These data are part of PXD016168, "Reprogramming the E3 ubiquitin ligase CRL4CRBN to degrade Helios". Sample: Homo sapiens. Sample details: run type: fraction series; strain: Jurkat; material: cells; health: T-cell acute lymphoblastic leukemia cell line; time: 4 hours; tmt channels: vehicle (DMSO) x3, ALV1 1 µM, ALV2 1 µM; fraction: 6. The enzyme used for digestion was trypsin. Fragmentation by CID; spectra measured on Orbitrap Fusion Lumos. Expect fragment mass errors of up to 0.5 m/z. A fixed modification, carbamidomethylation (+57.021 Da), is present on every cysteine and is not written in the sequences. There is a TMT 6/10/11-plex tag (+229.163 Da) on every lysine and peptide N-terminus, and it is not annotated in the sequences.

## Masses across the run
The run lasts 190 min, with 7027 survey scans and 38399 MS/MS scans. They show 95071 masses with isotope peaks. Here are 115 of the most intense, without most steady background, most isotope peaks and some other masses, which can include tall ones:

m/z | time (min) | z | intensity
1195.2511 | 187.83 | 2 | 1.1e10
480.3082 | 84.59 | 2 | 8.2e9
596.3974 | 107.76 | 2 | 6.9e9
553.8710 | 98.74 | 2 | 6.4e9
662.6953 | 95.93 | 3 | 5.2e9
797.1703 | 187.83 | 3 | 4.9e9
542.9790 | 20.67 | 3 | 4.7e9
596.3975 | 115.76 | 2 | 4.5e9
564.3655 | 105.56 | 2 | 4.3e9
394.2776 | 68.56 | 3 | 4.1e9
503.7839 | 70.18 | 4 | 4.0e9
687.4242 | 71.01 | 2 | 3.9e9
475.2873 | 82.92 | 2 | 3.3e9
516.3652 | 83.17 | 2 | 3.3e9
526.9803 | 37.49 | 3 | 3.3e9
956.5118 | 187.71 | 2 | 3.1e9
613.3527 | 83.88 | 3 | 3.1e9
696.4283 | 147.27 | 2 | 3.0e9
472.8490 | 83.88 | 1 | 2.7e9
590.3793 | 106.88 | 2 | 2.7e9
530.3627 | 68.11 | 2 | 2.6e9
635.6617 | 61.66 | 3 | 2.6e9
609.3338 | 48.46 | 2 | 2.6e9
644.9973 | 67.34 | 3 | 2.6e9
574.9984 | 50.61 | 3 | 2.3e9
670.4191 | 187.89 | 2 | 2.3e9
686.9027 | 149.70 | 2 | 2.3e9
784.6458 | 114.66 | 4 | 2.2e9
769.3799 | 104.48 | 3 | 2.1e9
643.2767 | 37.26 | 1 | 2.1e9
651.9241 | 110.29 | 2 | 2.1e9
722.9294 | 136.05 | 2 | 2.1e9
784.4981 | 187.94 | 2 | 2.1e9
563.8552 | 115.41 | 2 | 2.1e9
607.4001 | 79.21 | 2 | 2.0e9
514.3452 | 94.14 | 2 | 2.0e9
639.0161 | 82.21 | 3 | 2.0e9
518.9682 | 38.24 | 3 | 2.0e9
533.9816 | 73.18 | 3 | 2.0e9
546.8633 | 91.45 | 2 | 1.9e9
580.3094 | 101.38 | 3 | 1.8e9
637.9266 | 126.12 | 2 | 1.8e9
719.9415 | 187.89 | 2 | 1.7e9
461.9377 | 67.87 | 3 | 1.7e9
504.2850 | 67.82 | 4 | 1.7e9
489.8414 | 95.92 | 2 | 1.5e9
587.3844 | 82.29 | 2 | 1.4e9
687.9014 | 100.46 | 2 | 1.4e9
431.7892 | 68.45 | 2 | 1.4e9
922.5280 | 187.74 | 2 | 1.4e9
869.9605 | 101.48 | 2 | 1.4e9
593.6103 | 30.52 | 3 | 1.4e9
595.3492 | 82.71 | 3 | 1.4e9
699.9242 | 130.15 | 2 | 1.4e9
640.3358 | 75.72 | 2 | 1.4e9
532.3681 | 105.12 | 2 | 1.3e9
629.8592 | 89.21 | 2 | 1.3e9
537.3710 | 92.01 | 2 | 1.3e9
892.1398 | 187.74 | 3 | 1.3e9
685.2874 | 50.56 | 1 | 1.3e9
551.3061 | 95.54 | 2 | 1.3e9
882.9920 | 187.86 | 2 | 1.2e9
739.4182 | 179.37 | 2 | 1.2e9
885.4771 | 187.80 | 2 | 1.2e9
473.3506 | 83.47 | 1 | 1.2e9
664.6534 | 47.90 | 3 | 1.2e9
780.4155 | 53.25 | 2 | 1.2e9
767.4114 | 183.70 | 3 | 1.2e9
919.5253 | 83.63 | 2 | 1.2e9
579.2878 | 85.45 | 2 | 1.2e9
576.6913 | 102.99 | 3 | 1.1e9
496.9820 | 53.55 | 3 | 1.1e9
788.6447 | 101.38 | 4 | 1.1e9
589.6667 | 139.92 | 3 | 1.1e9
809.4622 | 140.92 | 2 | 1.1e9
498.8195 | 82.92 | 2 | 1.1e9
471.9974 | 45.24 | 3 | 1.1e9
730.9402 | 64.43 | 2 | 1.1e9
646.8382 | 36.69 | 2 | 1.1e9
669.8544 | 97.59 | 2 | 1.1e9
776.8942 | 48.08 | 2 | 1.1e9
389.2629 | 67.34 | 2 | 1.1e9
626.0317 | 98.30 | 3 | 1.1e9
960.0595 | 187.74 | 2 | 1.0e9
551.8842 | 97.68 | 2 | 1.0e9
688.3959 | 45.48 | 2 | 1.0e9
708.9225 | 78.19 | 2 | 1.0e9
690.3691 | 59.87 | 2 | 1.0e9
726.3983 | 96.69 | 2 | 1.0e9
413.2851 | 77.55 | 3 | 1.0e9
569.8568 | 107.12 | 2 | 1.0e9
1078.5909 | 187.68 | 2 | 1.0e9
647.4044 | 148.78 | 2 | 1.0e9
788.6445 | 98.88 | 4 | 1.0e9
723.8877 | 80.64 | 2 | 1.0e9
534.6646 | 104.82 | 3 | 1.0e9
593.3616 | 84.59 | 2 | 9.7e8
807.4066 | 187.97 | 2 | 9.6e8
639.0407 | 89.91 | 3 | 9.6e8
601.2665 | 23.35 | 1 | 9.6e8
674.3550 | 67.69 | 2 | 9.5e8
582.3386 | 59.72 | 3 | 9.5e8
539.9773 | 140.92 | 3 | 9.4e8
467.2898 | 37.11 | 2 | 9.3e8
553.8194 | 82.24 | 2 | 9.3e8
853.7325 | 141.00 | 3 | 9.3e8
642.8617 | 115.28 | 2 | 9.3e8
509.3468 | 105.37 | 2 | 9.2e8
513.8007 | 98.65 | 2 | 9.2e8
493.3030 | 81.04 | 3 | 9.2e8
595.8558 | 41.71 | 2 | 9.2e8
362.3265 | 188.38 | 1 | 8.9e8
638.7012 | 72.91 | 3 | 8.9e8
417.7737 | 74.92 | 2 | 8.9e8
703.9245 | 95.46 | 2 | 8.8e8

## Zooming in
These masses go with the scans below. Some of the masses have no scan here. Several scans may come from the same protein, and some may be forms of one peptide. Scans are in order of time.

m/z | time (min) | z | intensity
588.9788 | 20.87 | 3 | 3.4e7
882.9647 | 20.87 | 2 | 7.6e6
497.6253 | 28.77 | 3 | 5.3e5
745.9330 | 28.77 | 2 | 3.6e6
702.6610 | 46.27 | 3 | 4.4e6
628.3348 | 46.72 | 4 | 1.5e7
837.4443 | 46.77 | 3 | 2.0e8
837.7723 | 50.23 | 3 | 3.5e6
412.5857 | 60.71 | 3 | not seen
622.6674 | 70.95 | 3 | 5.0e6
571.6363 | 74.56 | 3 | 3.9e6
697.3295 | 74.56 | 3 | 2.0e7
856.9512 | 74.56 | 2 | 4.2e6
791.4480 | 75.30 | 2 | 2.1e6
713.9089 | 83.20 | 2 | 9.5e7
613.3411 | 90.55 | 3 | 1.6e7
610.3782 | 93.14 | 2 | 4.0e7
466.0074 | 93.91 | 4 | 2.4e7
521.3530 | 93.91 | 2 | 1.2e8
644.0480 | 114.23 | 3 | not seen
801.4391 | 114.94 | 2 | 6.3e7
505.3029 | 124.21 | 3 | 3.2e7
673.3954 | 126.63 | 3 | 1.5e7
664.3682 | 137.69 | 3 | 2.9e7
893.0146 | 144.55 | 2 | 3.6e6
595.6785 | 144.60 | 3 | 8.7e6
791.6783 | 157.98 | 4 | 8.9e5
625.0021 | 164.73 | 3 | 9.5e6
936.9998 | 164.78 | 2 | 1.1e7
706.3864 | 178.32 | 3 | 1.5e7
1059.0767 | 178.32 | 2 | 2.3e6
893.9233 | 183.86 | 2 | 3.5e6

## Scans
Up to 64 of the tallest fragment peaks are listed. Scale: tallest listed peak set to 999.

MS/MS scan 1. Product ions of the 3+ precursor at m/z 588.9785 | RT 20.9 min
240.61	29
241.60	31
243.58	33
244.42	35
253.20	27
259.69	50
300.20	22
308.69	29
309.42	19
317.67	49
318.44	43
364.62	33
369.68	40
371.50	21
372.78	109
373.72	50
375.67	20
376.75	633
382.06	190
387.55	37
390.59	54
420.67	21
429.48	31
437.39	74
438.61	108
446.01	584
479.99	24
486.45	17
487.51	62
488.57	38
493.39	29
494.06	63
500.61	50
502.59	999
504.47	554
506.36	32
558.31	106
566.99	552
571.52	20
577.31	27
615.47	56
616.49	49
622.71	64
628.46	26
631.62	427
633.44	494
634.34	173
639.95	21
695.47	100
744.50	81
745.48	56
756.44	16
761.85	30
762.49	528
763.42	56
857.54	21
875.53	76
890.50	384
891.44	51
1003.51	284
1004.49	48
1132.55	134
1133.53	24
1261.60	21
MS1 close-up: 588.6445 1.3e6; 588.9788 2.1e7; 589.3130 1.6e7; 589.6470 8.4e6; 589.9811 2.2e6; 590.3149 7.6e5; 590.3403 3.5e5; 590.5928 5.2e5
Ion assignments:
mz,ion
372.78,y4-H2O++ or b4-H2O++
382.06,y4++ or b4++
438.61,y5++
446.01,b5++
486.45,y2-H2O
502.59,y6++ or b6++
504.47,y2
506.36,b2
566.99,b7++
615.47,y3-H2O
631.62,b8++
633.44,y3
744.50,y4-H2O or b4-H2O
762.49,y4
763.42,y4 isotope
857.54,y5-H2O
875.53,y5
890.50,b5
891.44,b5 isotope
1003.51,b6 or y6
1132.55,b7
1133.53,b7 isotope
1261.60,b8
Putative peptide: M(ox)EQQQLEEQK
Chance of being right: 0.99

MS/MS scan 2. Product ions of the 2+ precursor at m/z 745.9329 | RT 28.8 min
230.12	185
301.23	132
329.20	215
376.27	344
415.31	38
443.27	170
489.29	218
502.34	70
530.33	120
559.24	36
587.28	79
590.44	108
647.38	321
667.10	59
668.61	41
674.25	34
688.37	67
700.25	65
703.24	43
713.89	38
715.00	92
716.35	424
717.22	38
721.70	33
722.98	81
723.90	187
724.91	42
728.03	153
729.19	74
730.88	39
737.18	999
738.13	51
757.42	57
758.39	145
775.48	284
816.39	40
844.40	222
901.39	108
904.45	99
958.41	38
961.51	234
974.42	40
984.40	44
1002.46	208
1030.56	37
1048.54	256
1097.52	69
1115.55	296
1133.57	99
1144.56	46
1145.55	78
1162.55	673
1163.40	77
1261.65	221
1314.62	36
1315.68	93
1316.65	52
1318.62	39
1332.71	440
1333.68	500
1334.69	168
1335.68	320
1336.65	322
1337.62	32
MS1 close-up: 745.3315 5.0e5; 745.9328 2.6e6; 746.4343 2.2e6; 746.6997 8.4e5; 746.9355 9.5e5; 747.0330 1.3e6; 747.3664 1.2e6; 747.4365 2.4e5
Ion assignments:
mz,ion
301.23,a1
329.20,b1
376.27,y1
415.31,a2
443.27,b2
489.29,y2
502.34,a3
530.33,b3
559.24,a4
587.28,b4
590.44,y3
647.38,y4
688.37,a5
716.35,b5
717.22,b5 isotope
737.18,precursor-H2O++
757.42,y5-H2O
758.39,y5-NH3
775.48,y5
816.39,a6
844.40,b6
901.39,b7
904.45,y6
961.51,y7
974.42,a8
984.40,b8-H2O
1002.46,b8
1030.56,y8-H2O
1048.54,y8
1097.52,b9-H2O
1115.55,b9
1144.56,y9-H2O
1145.55,y9-NH3
1162.55,y9
1163.40,y9 isotope
Putative peptide: VNSGEQGTLK
Chance of being right: 0.99

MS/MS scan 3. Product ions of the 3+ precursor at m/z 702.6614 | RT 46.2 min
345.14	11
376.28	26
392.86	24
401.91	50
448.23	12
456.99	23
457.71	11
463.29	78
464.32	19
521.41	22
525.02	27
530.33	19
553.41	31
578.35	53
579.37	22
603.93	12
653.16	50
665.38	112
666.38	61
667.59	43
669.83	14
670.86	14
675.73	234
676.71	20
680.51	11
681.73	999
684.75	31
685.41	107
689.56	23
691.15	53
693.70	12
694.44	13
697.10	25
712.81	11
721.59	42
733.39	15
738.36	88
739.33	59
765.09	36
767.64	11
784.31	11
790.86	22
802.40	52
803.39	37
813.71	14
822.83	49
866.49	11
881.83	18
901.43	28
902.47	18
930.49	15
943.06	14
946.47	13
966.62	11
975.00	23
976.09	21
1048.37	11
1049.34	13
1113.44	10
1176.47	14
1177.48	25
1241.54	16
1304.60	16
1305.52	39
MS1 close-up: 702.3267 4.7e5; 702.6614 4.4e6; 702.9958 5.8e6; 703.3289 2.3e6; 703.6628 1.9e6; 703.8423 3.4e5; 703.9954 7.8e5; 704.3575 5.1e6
Ion assignments:
mz,ion
376.28,y1
463.29,y2
553.41,b7++
578.35,y3
579.37,y3 isotope
665.38,y4
666.38,y4 isotope
675.73,y10-H2O++
684.75,y10++
721.59,b10++
738.36,b4
765.09,b11++
802.40,y5
901.43,b5
902.47,b5 isotope
1176.47,b8
1304.60,b9
Putative peptide: DFMDYM(ox)GAQHSDSK
Chance of being right: 0.98

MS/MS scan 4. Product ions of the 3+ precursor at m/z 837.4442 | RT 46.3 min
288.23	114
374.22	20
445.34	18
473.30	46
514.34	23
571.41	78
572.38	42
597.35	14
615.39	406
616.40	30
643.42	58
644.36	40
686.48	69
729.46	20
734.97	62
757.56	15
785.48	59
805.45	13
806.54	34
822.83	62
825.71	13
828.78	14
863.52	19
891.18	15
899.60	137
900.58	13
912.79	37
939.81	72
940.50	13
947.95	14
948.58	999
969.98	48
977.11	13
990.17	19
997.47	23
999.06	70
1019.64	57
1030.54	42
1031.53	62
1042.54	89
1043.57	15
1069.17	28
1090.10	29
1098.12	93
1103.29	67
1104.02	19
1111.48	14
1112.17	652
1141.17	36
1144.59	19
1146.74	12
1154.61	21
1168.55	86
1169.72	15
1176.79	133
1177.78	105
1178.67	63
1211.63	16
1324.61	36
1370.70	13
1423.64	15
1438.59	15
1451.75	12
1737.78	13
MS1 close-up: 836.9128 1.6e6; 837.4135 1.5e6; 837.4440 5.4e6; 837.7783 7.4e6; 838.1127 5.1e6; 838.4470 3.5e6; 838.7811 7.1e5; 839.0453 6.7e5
Ion assignments:
mz,ion
288.23,y2
374.22,b2
473.30,b3
514.34,y4
615.39,y5
616.40,y5 isotope
686.48,b5
734.97,b12++
785.48,b6
806.54,y14++
899.60,b7
900.58,b7 isotope
948.58,b16++
969.98,y17++
999.06,b17++
1019.64,y18++
1042.54,y9
1043.57,y9 isotope
1069.17,y19++
1112.17,b19++
1168.55,b20++
Putative peptide: GSVVNVNPTNTRPQSDTPEIR
Chance of being right: 0.99

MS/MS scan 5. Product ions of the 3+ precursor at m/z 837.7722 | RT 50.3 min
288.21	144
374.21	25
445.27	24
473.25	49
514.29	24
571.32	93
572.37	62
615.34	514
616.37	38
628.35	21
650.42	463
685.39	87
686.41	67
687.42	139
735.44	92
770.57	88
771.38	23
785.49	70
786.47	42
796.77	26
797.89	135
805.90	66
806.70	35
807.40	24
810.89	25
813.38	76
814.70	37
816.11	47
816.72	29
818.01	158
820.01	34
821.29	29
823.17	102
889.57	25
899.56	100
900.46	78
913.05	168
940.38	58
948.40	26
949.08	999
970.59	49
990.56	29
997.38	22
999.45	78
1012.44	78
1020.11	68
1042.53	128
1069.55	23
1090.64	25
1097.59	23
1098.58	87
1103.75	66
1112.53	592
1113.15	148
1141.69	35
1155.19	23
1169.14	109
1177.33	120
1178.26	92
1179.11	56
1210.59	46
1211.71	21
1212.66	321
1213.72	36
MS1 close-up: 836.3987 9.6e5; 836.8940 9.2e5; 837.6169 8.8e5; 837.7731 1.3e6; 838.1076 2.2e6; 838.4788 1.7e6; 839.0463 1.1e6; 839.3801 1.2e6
Against scan 4, the neutral mass is about 0.98 Da heavier. Recurring here: that scan's b16++, b17++, b19++, y2, y4, y5, y9 and y18++.
Ion assignments:
mz,ion
288.21,y2
374.21,b2
445.27,a3
473.25,b3
514.29,y4
615.34,y5
616.37,y5 isotope
650.42,y11++
735.44,b12++
785.49,b6
786.47,b6 isotope
797.89,y14-H2O++
899.56,b7
949.08,b16++
970.59,y17++
990.56,b17-H2O++
999.45,b17++
1020.11,y18++
1042.53,y9
1097.59,b9
1112.53,b19++
1169.14,b20++
1212.66,b10
1213.72,b10 isotope
Putative peptide: GSVVNVNPTN(deam)TRPQSDTPEIR
Chance of being right: 0.60
Other possibilities: GSVVN(deam)VNPTNTRPQSDTPEIR (0.35)

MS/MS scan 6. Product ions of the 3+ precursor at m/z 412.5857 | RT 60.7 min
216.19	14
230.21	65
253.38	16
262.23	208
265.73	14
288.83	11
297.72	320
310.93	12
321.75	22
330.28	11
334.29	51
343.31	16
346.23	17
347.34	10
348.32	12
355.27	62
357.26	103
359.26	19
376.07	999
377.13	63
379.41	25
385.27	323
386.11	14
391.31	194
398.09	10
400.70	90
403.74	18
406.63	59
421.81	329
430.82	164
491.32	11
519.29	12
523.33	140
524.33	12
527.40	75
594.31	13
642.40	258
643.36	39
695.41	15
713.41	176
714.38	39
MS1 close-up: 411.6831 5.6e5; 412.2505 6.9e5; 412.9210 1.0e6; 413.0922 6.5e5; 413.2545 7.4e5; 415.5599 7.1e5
Ion assignments:
mz,ion
262.23,y2++
297.72,y3++
321.75,b4++
355.27,y4++
357.26,b5++
406.63,precursor-H2O+++
421.81,b6-H2O++
430.82,b6++
523.33,y2
524.33,y2 isotope
527.40,b3
642.40,b4
643.36,b4 isotope
713.41,b5
714.38,b5 isotope
Putative peptide: LALDAM(ox)K
Chance of being right: 0.98

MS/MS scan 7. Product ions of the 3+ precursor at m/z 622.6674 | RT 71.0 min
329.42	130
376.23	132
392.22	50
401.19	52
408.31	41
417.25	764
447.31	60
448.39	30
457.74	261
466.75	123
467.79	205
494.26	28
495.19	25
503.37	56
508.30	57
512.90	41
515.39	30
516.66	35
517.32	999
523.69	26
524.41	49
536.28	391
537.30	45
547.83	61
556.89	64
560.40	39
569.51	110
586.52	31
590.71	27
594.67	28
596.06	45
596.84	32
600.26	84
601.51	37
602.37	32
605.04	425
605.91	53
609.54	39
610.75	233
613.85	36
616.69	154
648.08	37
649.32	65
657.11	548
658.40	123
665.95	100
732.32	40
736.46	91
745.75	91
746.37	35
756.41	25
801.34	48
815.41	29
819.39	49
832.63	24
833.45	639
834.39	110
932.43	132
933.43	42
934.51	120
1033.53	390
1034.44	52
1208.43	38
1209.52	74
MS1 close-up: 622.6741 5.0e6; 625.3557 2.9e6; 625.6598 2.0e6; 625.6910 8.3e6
Ion assignments:
mz,ion
376.23,y1
401.19,b6-H2O++
417.25,y5++
457.74,b7-H2O++
466.75,b7++
467.79,y6++
517.32,b8++
524.41,y7++
536.28,y2
537.30,y2 isotope
600.26,b10-H2O++
616.69,precursor-H2O+++
649.32,y3
657.11,b11-H2O++
665.95,b11++
732.32,b5
736.46,y4
745.75,b12++
801.34,b6-H2O
815.41,y5-H2O
819.39,b6
833.45,y5
834.39,y5 isotope
932.43,b7
933.43,b7 isotope
934.51,y6
1033.53,b8
1034.44,b8 isotope
Putative peptide: SPACSSLTPSLCK
Chance of being right: 0.99

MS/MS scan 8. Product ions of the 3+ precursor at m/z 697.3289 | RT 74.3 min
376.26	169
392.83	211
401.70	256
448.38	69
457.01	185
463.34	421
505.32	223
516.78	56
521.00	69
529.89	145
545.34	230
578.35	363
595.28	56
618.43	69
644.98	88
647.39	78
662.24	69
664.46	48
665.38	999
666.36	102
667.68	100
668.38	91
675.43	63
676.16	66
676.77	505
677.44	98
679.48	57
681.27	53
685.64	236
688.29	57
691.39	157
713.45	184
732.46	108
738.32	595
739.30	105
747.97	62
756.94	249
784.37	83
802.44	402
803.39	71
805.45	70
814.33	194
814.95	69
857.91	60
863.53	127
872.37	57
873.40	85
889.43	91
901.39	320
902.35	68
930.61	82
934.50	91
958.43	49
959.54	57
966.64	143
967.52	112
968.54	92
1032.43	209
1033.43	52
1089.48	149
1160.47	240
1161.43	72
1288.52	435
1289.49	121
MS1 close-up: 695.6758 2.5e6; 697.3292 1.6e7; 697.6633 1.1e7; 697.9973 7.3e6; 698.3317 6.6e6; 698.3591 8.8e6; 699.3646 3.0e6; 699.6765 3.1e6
Compared with scan 3, this peptide measures about 16.00 Da lighter. The peaks in common include scan 3's b4, b5, y1, y2, y3, y4 and y5. Shifted by that mass, divided by the ion's charge: that scan's b7++ to 545.34, b8 to 1160.47, b9 to 1288.52, b10++ to 713.45, b11++ to 756.94.
Ion assignments:
mz,ion
376.26,y1
401.70,y5++
463.34,y2
529.89,y8++
545.34,b7++
578.35,y3
644.98,b9++
647.39,y4-H2O
665.38,y4
666.36,y4 isotope
676.77,y10++
691.39,precursor-H2O+++
713.45,b10++
738.32,b4
739.30,b4 isotope
747.97,b11-H2O++
756.94,b11++
784.37,y5-H2O
802.44,y5
803.39,y5 isotope
805.45,b12-H2O++
814.33,b12++
857.91,b13++
873.40,y13++ or a5
901.39,b5
902.35,b5 isotope
930.61,y6
1032.43,b6
1033.43,b6 isotope
1089.48,b7
1160.47,b8
1161.43,b8 isotope
1288.52,b9
1289.49,b9 isotope
Putative peptide: DFMDYMGAQHSDSK
Chance of being right: 0.99

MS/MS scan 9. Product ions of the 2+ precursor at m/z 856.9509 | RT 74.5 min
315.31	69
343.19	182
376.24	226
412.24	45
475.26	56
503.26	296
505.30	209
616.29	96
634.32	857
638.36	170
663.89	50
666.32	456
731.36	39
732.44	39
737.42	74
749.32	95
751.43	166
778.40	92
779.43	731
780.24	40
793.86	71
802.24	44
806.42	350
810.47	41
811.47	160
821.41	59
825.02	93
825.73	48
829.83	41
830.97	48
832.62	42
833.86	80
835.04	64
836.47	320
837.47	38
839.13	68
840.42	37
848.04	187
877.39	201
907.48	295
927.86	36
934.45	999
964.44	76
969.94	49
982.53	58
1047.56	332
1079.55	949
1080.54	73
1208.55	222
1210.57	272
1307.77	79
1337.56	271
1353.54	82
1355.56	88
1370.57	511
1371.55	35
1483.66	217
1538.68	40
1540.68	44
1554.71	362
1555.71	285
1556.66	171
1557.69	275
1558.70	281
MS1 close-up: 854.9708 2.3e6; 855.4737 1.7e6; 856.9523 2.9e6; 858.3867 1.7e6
Ion assignments:
mz,ion
315.31,a1
343.19,b1
376.24,y1
475.26,a2
503.26,b2
505.30,y2
616.29,y3-H2O
634.32,y3
638.36,a3
666.32,b3
731.36,y4-H2O
749.32,y4
751.43,a4
779.43,b4
780.24,b4 isotope
806.42,y5
836.47,b5
837.47,b5 isotope
848.04,precursor-H2O++
877.39,y6
907.48,b6
934.45,y7
964.44,b7
1047.56,y8
1079.55,b8
1080.54,b8 isotope
1208.55,b9
1210.57,y9
1337.56,b10
1353.54,y10-NH3
1370.57,y10
1371.55,y10 isotope
Putative peptide: LCYIGAGDEEK
Chance of being right: 0.99

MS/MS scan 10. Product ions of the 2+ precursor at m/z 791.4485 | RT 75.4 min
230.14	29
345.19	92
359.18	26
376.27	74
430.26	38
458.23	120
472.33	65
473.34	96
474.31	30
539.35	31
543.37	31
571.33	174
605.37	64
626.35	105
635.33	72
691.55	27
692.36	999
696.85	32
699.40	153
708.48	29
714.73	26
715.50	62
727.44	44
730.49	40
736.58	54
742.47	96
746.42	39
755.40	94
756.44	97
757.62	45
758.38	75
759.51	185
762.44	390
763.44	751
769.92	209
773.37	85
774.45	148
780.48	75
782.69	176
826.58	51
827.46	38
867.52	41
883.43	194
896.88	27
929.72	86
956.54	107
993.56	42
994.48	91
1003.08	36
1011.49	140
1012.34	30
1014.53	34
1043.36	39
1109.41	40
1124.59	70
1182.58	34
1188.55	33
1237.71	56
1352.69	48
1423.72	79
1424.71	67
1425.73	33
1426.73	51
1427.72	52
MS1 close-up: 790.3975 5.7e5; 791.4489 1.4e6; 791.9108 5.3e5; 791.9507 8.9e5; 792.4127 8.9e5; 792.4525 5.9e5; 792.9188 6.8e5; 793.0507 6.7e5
Ion assignments:
mz,ion
345.19,b1
359.18,y1-NH3
376.27,y1
430.26,a2
458.23,b2
539.35,y2
543.37,a3
571.33,b3
626.35,y3
699.40,b4
755.40,y4
756.44,b5
757.62,b5 isotope
782.69,precursor-H2O++
826.58,y5
827.46,b6
883.43,y6
956.54,b7
993.56,y7-H2O
994.48,y7-NH3
1011.49,y7
1012.34,y7 isotope
1124.59,y8
1188.55,b9-H2O
1237.71,y9
Putative peptide: DLIQGAESYK
Chance of being right: 0.99

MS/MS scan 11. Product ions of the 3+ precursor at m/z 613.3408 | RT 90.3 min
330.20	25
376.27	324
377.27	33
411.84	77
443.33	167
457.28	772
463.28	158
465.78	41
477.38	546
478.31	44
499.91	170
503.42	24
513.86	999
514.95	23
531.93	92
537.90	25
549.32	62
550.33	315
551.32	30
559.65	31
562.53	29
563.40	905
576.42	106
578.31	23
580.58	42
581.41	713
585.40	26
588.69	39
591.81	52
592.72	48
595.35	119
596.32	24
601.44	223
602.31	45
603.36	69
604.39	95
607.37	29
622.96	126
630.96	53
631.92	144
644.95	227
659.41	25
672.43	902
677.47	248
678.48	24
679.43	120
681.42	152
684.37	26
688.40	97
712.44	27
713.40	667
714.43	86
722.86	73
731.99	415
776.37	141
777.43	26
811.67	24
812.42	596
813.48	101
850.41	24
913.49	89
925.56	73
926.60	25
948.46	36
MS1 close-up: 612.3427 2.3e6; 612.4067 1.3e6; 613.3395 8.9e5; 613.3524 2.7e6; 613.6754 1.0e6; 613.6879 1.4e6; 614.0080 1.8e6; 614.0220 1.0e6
Ion assignments:
mz,ion
376.27,y1
377.27,y1 isotope
457.28,b5++
463.28,y2
503.42,b2
513.86,b6++
531.93,y7++
550.33,y3
551.32,y3 isotope
563.40,b7++
644.95,b8++
679.43,b9-H2O++
688.40,b9++
713.40,y4
714.43,y4 isotope
731.99,b10++
776.37,b4
777.43,b4 isotope
812.42,y5
813.48,y5 isotope
913.49,b5
925.56,y6
926.60,y6 isotope
Putative peptide: CILCHIVYSSK
Chance of being right: 0.99

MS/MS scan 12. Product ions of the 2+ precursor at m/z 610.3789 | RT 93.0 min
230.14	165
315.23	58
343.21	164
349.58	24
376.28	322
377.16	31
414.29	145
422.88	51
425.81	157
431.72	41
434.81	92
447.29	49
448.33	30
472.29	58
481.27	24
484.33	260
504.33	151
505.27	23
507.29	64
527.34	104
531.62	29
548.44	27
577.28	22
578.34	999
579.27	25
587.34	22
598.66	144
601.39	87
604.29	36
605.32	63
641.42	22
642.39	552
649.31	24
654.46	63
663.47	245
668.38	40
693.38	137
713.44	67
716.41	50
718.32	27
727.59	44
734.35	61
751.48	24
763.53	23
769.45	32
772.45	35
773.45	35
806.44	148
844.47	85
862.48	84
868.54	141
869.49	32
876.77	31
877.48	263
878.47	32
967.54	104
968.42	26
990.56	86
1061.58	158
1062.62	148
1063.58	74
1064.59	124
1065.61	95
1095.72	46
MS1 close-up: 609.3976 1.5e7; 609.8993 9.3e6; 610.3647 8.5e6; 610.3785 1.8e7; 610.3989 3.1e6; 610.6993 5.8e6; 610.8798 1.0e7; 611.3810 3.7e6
Relative to scan 6, this peptide measures about 15.99 Da lighter. Recurring here: scan 6's b3, b4 and b5. Moved by the same mass: that scan's y2 to 507.29.
Ion assignments:
mz,ion
315.23,a1
343.21,b1
376.28,y1
377.16,y1 isotope
414.29,b2
507.29,y2
527.34,b3
578.34,y3
579.27,y3 isotope
601.39,precursor-H2O++
642.39,b4
693.38,y4
713.44,b5
806.44,y5
844.47,b6
877.48,y6
878.47,y6 isotope
Putative peptide: LALDAMK
Chance of being right: 0.99

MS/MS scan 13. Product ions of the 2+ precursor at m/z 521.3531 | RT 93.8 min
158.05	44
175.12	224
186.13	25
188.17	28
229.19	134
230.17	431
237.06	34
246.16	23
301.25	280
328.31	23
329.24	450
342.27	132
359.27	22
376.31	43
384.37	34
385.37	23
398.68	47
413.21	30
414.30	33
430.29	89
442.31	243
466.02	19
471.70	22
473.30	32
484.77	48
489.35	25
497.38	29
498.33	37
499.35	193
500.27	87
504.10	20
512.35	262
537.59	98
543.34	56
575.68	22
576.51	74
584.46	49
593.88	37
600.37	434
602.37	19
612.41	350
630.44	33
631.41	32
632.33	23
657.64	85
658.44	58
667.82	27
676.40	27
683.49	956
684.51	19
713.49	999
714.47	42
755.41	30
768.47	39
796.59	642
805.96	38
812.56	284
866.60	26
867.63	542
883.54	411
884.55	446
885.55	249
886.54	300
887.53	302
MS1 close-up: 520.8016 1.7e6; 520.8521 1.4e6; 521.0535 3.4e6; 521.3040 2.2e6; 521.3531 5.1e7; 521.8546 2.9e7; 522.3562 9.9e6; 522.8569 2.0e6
Ion assignments:
mz,ion
158.05,y1-NH3
175.12,y1
229.19,y2-NH3
246.16,y2
301.25,a1
329.24,b1
342.27,y3-NH3
359.27,y3
413.21,y4-NH3
414.30,a2
430.29,y4
442.31,b2
499.35,b3
500.27,b3 isotope
512.35,precursor-H2O++
543.34,y5
584.46,a4
600.37,y6
612.41,b4
683.49,b5
684.51,b5 isotope
713.49,y7
714.47,y7 isotope
796.59,b6
867.63,b7
Putative peptide: VLGIAIAR
Chance of being right: 0.99

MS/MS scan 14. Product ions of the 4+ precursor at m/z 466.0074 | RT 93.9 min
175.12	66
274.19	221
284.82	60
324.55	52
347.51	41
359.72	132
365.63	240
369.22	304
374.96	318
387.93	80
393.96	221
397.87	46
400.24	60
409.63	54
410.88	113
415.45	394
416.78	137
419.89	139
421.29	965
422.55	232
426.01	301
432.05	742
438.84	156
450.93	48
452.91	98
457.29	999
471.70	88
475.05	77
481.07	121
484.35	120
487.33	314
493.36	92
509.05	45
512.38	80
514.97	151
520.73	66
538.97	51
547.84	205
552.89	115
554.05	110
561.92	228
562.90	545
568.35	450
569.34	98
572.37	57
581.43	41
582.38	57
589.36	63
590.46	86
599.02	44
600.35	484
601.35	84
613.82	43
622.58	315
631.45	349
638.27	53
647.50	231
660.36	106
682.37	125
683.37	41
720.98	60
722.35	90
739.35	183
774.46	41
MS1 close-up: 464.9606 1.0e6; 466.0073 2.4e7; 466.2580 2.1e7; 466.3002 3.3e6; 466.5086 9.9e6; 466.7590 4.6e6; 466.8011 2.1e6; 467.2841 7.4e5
Ion assignments:
mz,ion
175.12,y1
274.19,y2
284.82,y4++
369.22,b5++
374.96,b8+++
400.24,b2
419.89,b6++
421.29,y3
432.05,b10+++
438.84,y7++
484.35,b7-H2O++
487.33,b3
493.36,b7++
512.38,y8++
552.89,b8-H2O++
561.92,b8++
562.90,y9++
568.35,y4
569.34,y4 isotope
572.37,a4
581.43,b9-H2O++
582.38,b4-H2O
590.46,b9++
600.35,b4
601.35,b4 isotope
631.45,y10++
647.50,b10++
682.37,y5
683.37,y5 isotope
720.98,b11++
722.35,y6-NH3 or y12-H2O++
739.35,y6
Putative peptide: GLSIHTFHGNFFVR
Chance of being right: 0.99

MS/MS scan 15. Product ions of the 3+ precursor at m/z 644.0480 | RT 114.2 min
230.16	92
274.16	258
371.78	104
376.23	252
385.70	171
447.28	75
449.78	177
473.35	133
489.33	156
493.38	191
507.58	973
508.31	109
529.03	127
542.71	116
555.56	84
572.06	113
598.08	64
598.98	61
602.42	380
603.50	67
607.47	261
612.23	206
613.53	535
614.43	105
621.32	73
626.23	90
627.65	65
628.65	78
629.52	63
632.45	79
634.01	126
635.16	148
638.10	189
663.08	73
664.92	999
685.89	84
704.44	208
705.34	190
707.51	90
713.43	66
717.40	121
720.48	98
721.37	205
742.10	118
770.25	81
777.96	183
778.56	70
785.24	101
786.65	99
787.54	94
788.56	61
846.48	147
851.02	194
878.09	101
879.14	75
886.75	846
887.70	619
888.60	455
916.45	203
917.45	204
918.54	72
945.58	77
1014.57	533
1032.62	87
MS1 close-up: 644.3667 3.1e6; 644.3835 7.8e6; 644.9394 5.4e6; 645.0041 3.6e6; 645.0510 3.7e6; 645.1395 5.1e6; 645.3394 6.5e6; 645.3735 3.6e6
Ion assignments: none
Putative peptide: no reliable match

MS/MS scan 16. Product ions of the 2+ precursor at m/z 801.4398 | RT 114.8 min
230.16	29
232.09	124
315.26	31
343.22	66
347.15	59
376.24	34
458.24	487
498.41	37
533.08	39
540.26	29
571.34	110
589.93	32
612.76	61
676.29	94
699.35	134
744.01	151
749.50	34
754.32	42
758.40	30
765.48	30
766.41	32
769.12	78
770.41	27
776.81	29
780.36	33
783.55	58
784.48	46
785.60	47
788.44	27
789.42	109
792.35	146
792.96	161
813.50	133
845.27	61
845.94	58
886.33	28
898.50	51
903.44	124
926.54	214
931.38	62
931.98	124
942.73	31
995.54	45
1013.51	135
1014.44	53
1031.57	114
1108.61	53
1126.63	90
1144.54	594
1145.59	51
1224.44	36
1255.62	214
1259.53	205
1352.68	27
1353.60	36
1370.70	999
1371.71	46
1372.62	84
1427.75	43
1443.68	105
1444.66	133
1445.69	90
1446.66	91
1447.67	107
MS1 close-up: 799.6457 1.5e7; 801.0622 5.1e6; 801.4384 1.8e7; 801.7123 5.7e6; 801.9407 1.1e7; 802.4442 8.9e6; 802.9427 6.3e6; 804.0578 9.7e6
Ion assignments:
mz,ion
232.09,y2
315.26,a1
343.22,b1
347.15,y3
458.24,b2
571.34,b3
676.29,y6
699.35,b4
789.42,y7
792.35,precursor-H2O++
813.50,b5
886.33,y8-NH3
898.50,a6
903.44,y8
926.54,b6
995.54,b7-H2O
1013.51,b7
1031.57,y9
1108.61,b8-H2O
1126.63,b8
1144.54,y10
1145.59,y10 isotope
1255.62,b9
1259.53,y11
1352.68,b10-H2O
1353.60,b10-NH3
1370.70,b10
1371.71,b10 isotope
1427.75,b11
Putative peptide: LDLQNLSLEDGR
Chance of being right: 0.99

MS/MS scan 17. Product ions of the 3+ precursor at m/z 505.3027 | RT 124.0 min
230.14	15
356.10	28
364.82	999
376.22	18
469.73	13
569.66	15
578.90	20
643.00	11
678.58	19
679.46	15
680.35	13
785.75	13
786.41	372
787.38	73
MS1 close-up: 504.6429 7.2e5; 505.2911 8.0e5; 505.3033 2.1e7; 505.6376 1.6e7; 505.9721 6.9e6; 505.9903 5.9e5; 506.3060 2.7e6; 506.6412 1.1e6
Ion assignments:
mz,ion
364.82,y4++
786.41,b4
787.38,b4 isotope
Putative peptide: FFFDPVRK
Chance of being right: 0.90

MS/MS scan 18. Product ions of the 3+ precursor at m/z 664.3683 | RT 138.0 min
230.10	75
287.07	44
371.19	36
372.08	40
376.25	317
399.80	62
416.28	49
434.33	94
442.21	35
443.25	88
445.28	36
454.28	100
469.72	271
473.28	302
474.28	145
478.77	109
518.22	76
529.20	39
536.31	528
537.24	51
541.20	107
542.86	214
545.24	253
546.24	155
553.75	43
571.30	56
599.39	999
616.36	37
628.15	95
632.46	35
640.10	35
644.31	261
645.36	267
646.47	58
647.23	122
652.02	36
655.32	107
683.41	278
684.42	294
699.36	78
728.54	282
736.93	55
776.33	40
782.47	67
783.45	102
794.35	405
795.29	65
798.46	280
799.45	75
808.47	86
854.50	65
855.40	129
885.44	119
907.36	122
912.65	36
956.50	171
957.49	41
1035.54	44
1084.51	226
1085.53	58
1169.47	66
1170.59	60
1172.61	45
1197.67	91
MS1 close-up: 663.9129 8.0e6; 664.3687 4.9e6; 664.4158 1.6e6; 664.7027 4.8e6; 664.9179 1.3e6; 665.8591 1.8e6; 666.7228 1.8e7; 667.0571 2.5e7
Ion assignments:
mz,ion
376.25,y1
434.33,b6-H2O++
442.21,b2
443.25,b6++
454.28,y5++
469.72,b7-H2O++
478.77,b7++
536.31,y2
537.24,y2 isotope
542.86,b8++
545.24,y7-NH3++ or y7-H2O++
553.75,y7++
571.30,b3
599.39,b9++
647.23,y9++ or y3-H2O
655.32,b10-H2O++ or b10-NH3++
699.36,b4
728.54,b11++
776.33,y4-H2O
794.35,y4
795.29,y4 isotope
798.46,b5
808.47,b12++
885.44,b6
907.36,y5
956.50,b7
957.49,b7 isotope
1035.54,y6
1084.51,b8
1085.53,b8 isotope
1197.67,b9
Putative peptide: VLEQVSAQLEECK
Chance of being right: 0.99

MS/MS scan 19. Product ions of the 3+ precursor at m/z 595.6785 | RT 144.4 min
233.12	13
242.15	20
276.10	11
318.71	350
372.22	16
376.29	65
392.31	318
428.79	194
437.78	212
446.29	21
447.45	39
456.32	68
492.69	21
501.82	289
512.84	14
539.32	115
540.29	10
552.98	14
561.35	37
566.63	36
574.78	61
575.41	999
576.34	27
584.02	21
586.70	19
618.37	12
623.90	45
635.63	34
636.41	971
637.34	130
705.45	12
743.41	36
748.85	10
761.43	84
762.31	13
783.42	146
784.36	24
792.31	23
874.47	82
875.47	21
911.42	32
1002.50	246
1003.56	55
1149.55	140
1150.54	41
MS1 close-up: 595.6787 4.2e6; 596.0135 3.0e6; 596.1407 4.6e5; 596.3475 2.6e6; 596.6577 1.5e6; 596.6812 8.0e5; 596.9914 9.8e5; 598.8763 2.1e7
Ion assignments:
mz,ion
318.71,y3++
376.29,y1
392.31,y4++
428.79,b6-H2O++
437.78,b6++
456.32,y5++
492.69,b7-H2O++
501.82,b7++
539.32,y2
540.29,y2 isotope
575.41,b8++
623.90,b9++
636.41,y3
637.34,y3 isotope
743.41,b5-H2O
761.43,b5
762.31,b5 isotope
783.42,y4
784.36,y4 isotope
874.47,b6
875.47,b6 isotope
911.42,y5
1002.50,b7
1003.56,b7 isotope
1149.55,b8
1150.54,b8 isotope
Putative peptide: TLDTTLQFPYK
Chance of being right: 0.99

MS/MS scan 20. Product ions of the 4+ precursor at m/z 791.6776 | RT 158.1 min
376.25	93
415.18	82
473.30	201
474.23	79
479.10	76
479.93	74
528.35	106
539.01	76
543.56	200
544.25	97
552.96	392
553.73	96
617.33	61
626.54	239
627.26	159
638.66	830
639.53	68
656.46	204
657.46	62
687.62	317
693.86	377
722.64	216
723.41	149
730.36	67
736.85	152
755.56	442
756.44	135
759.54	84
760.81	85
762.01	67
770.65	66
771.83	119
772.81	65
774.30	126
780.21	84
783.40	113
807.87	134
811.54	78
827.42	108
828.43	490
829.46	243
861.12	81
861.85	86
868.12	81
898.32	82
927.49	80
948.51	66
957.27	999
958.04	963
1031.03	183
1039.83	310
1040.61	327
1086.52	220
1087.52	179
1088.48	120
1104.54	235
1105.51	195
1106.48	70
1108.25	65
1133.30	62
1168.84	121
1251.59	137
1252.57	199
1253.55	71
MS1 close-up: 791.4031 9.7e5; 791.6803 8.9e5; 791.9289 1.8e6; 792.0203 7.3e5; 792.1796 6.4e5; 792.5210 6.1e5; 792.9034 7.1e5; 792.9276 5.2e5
Ion assignments:
mz,ion
376.25,y1
415.18,y5++
473.30,y2
474.23,y2 isotope
528.35,b3
552.96,b9++
638.66,y13+++
687.62,y14+++
722.64,y8++
755.56,y16+++
783.40,b6-H2O
829.46,y5
861.12,b15++
957.27,y13++
1039.83,b16++
1086.52,y7
1104.54,b9
1105.51,b9 isotope
1251.59,b10
Putative peptide: NLASGEVGFFPSDAVKPCPCVPK
Chance of being right: 0.99

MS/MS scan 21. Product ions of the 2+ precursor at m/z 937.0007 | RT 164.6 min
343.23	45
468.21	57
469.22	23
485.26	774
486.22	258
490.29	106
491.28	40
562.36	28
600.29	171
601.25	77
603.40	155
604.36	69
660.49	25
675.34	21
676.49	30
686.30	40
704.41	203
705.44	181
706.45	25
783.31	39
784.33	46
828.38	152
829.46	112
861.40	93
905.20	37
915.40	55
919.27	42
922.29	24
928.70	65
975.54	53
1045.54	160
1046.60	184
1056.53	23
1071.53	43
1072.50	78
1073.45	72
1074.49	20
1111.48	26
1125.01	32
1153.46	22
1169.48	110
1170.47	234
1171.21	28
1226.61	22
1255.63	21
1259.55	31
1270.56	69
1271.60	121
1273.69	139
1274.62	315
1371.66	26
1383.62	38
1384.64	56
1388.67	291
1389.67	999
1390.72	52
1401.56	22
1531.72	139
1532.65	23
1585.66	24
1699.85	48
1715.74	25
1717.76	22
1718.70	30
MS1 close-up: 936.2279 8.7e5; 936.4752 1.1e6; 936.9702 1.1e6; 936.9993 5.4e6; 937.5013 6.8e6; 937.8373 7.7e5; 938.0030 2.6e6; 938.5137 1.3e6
Ion assignments:
mz,ion
343.23,b1
468.21,y4-NH3
469.22,y4-NH3 isotope
485.26,y4
486.22,y4 isotope
490.29,b2
491.28,b2 isotope
600.29,y5
601.25,y5 isotope
603.40,b3
604.36,b3 isotope
676.49,a4
704.41,b4
828.38,y7
1045.54,b7
1072.50,y9
1169.48,y10
1255.63,b9-H2O
1270.56,y11
1273.69,b9
1371.66,b10-NH3
1383.62,y12
1388.67,b10
Putative peptide: LFLTPEDLDDPVNR
Chance of being right: 0.99

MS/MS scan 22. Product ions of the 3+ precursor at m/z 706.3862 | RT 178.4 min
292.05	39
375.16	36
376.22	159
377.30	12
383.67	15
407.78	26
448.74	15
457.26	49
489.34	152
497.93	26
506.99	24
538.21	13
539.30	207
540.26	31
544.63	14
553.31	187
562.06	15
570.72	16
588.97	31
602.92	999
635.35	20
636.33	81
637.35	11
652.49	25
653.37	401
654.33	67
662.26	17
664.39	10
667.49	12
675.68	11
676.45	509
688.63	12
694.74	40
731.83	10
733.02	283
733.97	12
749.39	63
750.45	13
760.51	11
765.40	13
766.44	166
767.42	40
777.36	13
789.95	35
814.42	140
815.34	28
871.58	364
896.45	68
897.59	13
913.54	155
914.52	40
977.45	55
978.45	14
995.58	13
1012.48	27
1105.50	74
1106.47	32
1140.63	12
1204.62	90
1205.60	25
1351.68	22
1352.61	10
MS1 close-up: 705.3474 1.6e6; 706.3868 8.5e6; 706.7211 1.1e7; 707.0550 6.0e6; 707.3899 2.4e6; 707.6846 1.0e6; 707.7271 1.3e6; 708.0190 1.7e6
Ion assignments:
mz,ion
376.22,y1
377.30,y1 isotope
457.26,y5++
489.34,b6++
506.99,y6++
539.30,y2
540.26,y2 isotope
553.31,b7++
602.92,b8++
635.35,y3-H2O
636.33,y3-NH3
637.35,y3-NH3 isotope
652.49,y8++
653.37,y3
654.33,y3 isotope
676.45,b9++
733.02,b10++
749.39,y4-NH3
750.45,y4-NH3 isotope
766.44,y4
767.42,y4 isotope
789.95,b11++
814.42,b5
815.34,b5 isotope
871.58,b12++
896.45,y5-NH3
897.59,y5-NH3 isotope
913.54,y5
914.52,y5 isotope
977.45,b6
978.45,b6 isotope
1012.48,y6
1105.50,b7
1106.47,b7 isotope
1140.63,y7
1204.62,b8
1205.60,b8 isotope
1351.68,b9
1352.61,b9 isotope
Putative peptide: NDQNLYQVFINYK
Chance of being right: 0.99

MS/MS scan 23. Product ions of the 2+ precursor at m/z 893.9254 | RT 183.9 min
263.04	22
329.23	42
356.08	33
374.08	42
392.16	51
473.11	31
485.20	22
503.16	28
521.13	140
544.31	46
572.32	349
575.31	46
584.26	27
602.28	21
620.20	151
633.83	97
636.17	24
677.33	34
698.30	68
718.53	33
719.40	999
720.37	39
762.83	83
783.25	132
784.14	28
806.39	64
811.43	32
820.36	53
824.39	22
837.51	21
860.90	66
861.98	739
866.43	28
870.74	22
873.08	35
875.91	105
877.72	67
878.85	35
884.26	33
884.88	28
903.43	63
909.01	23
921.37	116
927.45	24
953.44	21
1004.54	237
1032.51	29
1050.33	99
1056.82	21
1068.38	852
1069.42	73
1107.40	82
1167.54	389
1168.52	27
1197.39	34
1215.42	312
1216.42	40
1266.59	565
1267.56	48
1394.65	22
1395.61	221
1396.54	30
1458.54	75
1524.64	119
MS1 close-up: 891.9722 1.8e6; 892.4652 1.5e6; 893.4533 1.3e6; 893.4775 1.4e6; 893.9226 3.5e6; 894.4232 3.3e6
Ion assignments:
mz,ion
263.04,y2
329.23,b1
374.08,y3-H2O
392.16,y3
503.16,y4-H2O
521.13,y4
544.31,a3
572.32,b3
620.20,y5
719.40,b4
720.37,b4 isotope
783.25,y6
784.14,y6 isotope
866.43,y7-H2O
884.26,y7
884.88,precursor-H2O++
903.43,b6
953.44,y8-H2O
1004.54,b7
1050.33,y9-H2O
1068.38,y9
1069.42,y9 isotope
1167.54,b8
1168.52,b8 isotope
1197.39,y10-H2O
1215.42,y10
1216.42,y10 isotope
1266.59,b9
1267.56,b9 isotope
1395.61,b10
1396.54,b10 isotope
1458.54,y12
1524.64,b11
Putative peptide: VGWFPSTYVEEDE
Chance of being right: 0.99

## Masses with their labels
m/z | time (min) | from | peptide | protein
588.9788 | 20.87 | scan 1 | M(ox)EQQQLEEQK | HELLS
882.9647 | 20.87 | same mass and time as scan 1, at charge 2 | M(ox)EQQQLEEQK | HELLS
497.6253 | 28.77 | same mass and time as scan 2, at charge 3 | VNSGEQGTLK | VAV3
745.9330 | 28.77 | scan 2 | VNSGEQGTLK | VAV3
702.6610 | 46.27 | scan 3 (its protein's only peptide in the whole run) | DFMDYM(ox)GAQHSDSK | RIOX1 (rests on one peptide)
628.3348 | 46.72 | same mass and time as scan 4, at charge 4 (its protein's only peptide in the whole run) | GSVVNVNPTNTRPQSDTPEIR | MAP4K4 (rests on one peptide)
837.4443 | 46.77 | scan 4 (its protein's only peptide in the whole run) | GSVVNVNPTNTRPQSDTPEIR | MAP4K4 (rests on one peptide)
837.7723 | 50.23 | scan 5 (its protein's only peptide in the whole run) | GSVVNVNPTN(deam)TRPQSDTPEIR (site uncertain) | MAP4K4 (rests on one peptide)
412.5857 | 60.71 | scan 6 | LALDAM(ox)K | VAV3
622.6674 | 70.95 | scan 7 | SPACSSLTPSLCK | SPAG5
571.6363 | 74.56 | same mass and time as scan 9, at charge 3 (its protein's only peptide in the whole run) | LCYIGAGDEEK | NSD1 (rests on one peptide)
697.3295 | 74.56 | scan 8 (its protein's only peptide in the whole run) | DFMDYMGAQHSDSK | RIOX1 (rests on one peptide)
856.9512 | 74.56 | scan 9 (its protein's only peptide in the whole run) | LCYIGAGDEEK | NSD1 (rests on one peptide)
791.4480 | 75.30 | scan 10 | DLIQGAESYK | GCC2
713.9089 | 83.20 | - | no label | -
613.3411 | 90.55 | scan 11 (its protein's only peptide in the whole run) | CILCHIVYSSK | ZNF106 (rests on one peptide)
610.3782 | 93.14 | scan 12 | LALDAMK | VAV3
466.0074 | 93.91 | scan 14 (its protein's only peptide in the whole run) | GLSIHTFHGNFFVR | SEC24A (rests on one peptide)
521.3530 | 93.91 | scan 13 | VLGIAIAR | VAV3
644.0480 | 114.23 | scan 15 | no label | -
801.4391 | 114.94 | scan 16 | LDLQNLSLEDGR | PUS7L
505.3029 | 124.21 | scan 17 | FFFDPVRK | HELLS
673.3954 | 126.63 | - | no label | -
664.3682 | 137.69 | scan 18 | VLEQVSAQLEECK | SPAG5
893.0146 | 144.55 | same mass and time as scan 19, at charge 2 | TLDTTLQFPYK | VAV3
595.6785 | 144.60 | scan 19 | TLDTTLQFPYK | VAV3
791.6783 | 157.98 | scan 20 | NLASGEVGFFPSDAVKPCPCVPK | VAV3
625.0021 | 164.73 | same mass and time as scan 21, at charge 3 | LFLTPEDLDDPVNR | PUS7L
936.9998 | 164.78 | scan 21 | LFLTPEDLDDPVNR | PUS7L
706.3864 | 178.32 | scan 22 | NDQNLYQVFINYK | VAV3
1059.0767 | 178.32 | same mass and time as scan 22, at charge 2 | NDQNLYQVFINYK | VAV3
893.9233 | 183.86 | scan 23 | VGWFPSTYVEEDE | VAV3

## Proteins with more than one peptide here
- Scans 1 and 17: 2 peptides of Lymphoid-specific helicase (HELLS, Q9NRZ9). These scans cover residues 86-95 and 197-204 of its 838 residues.
- Scans 2, 6, 12, 13, 19, 20, 22 and 23: 7 peptides of Guanine nucleotide exchange factor VAV3 (VAV3, Q9UKW4). These scans cover residues 260-272, 356-362, 565-574, 641-663, 757-767, 789-796 and 835-847 of its 847 residues.
- Scans 7 and 18: 2 peptides of Sperm-associated antigen 5 (SPAG5, Q96R06). These scans cover residues 43-55 and 693-705 of its 1193 residues.
- Scans 16 and 21: 2 peptides of Pseudouridylate synthase PUS7L (PUS7L, Q9H0K6). These scans cover residues 73-84 and 460-473 of its 701 residues.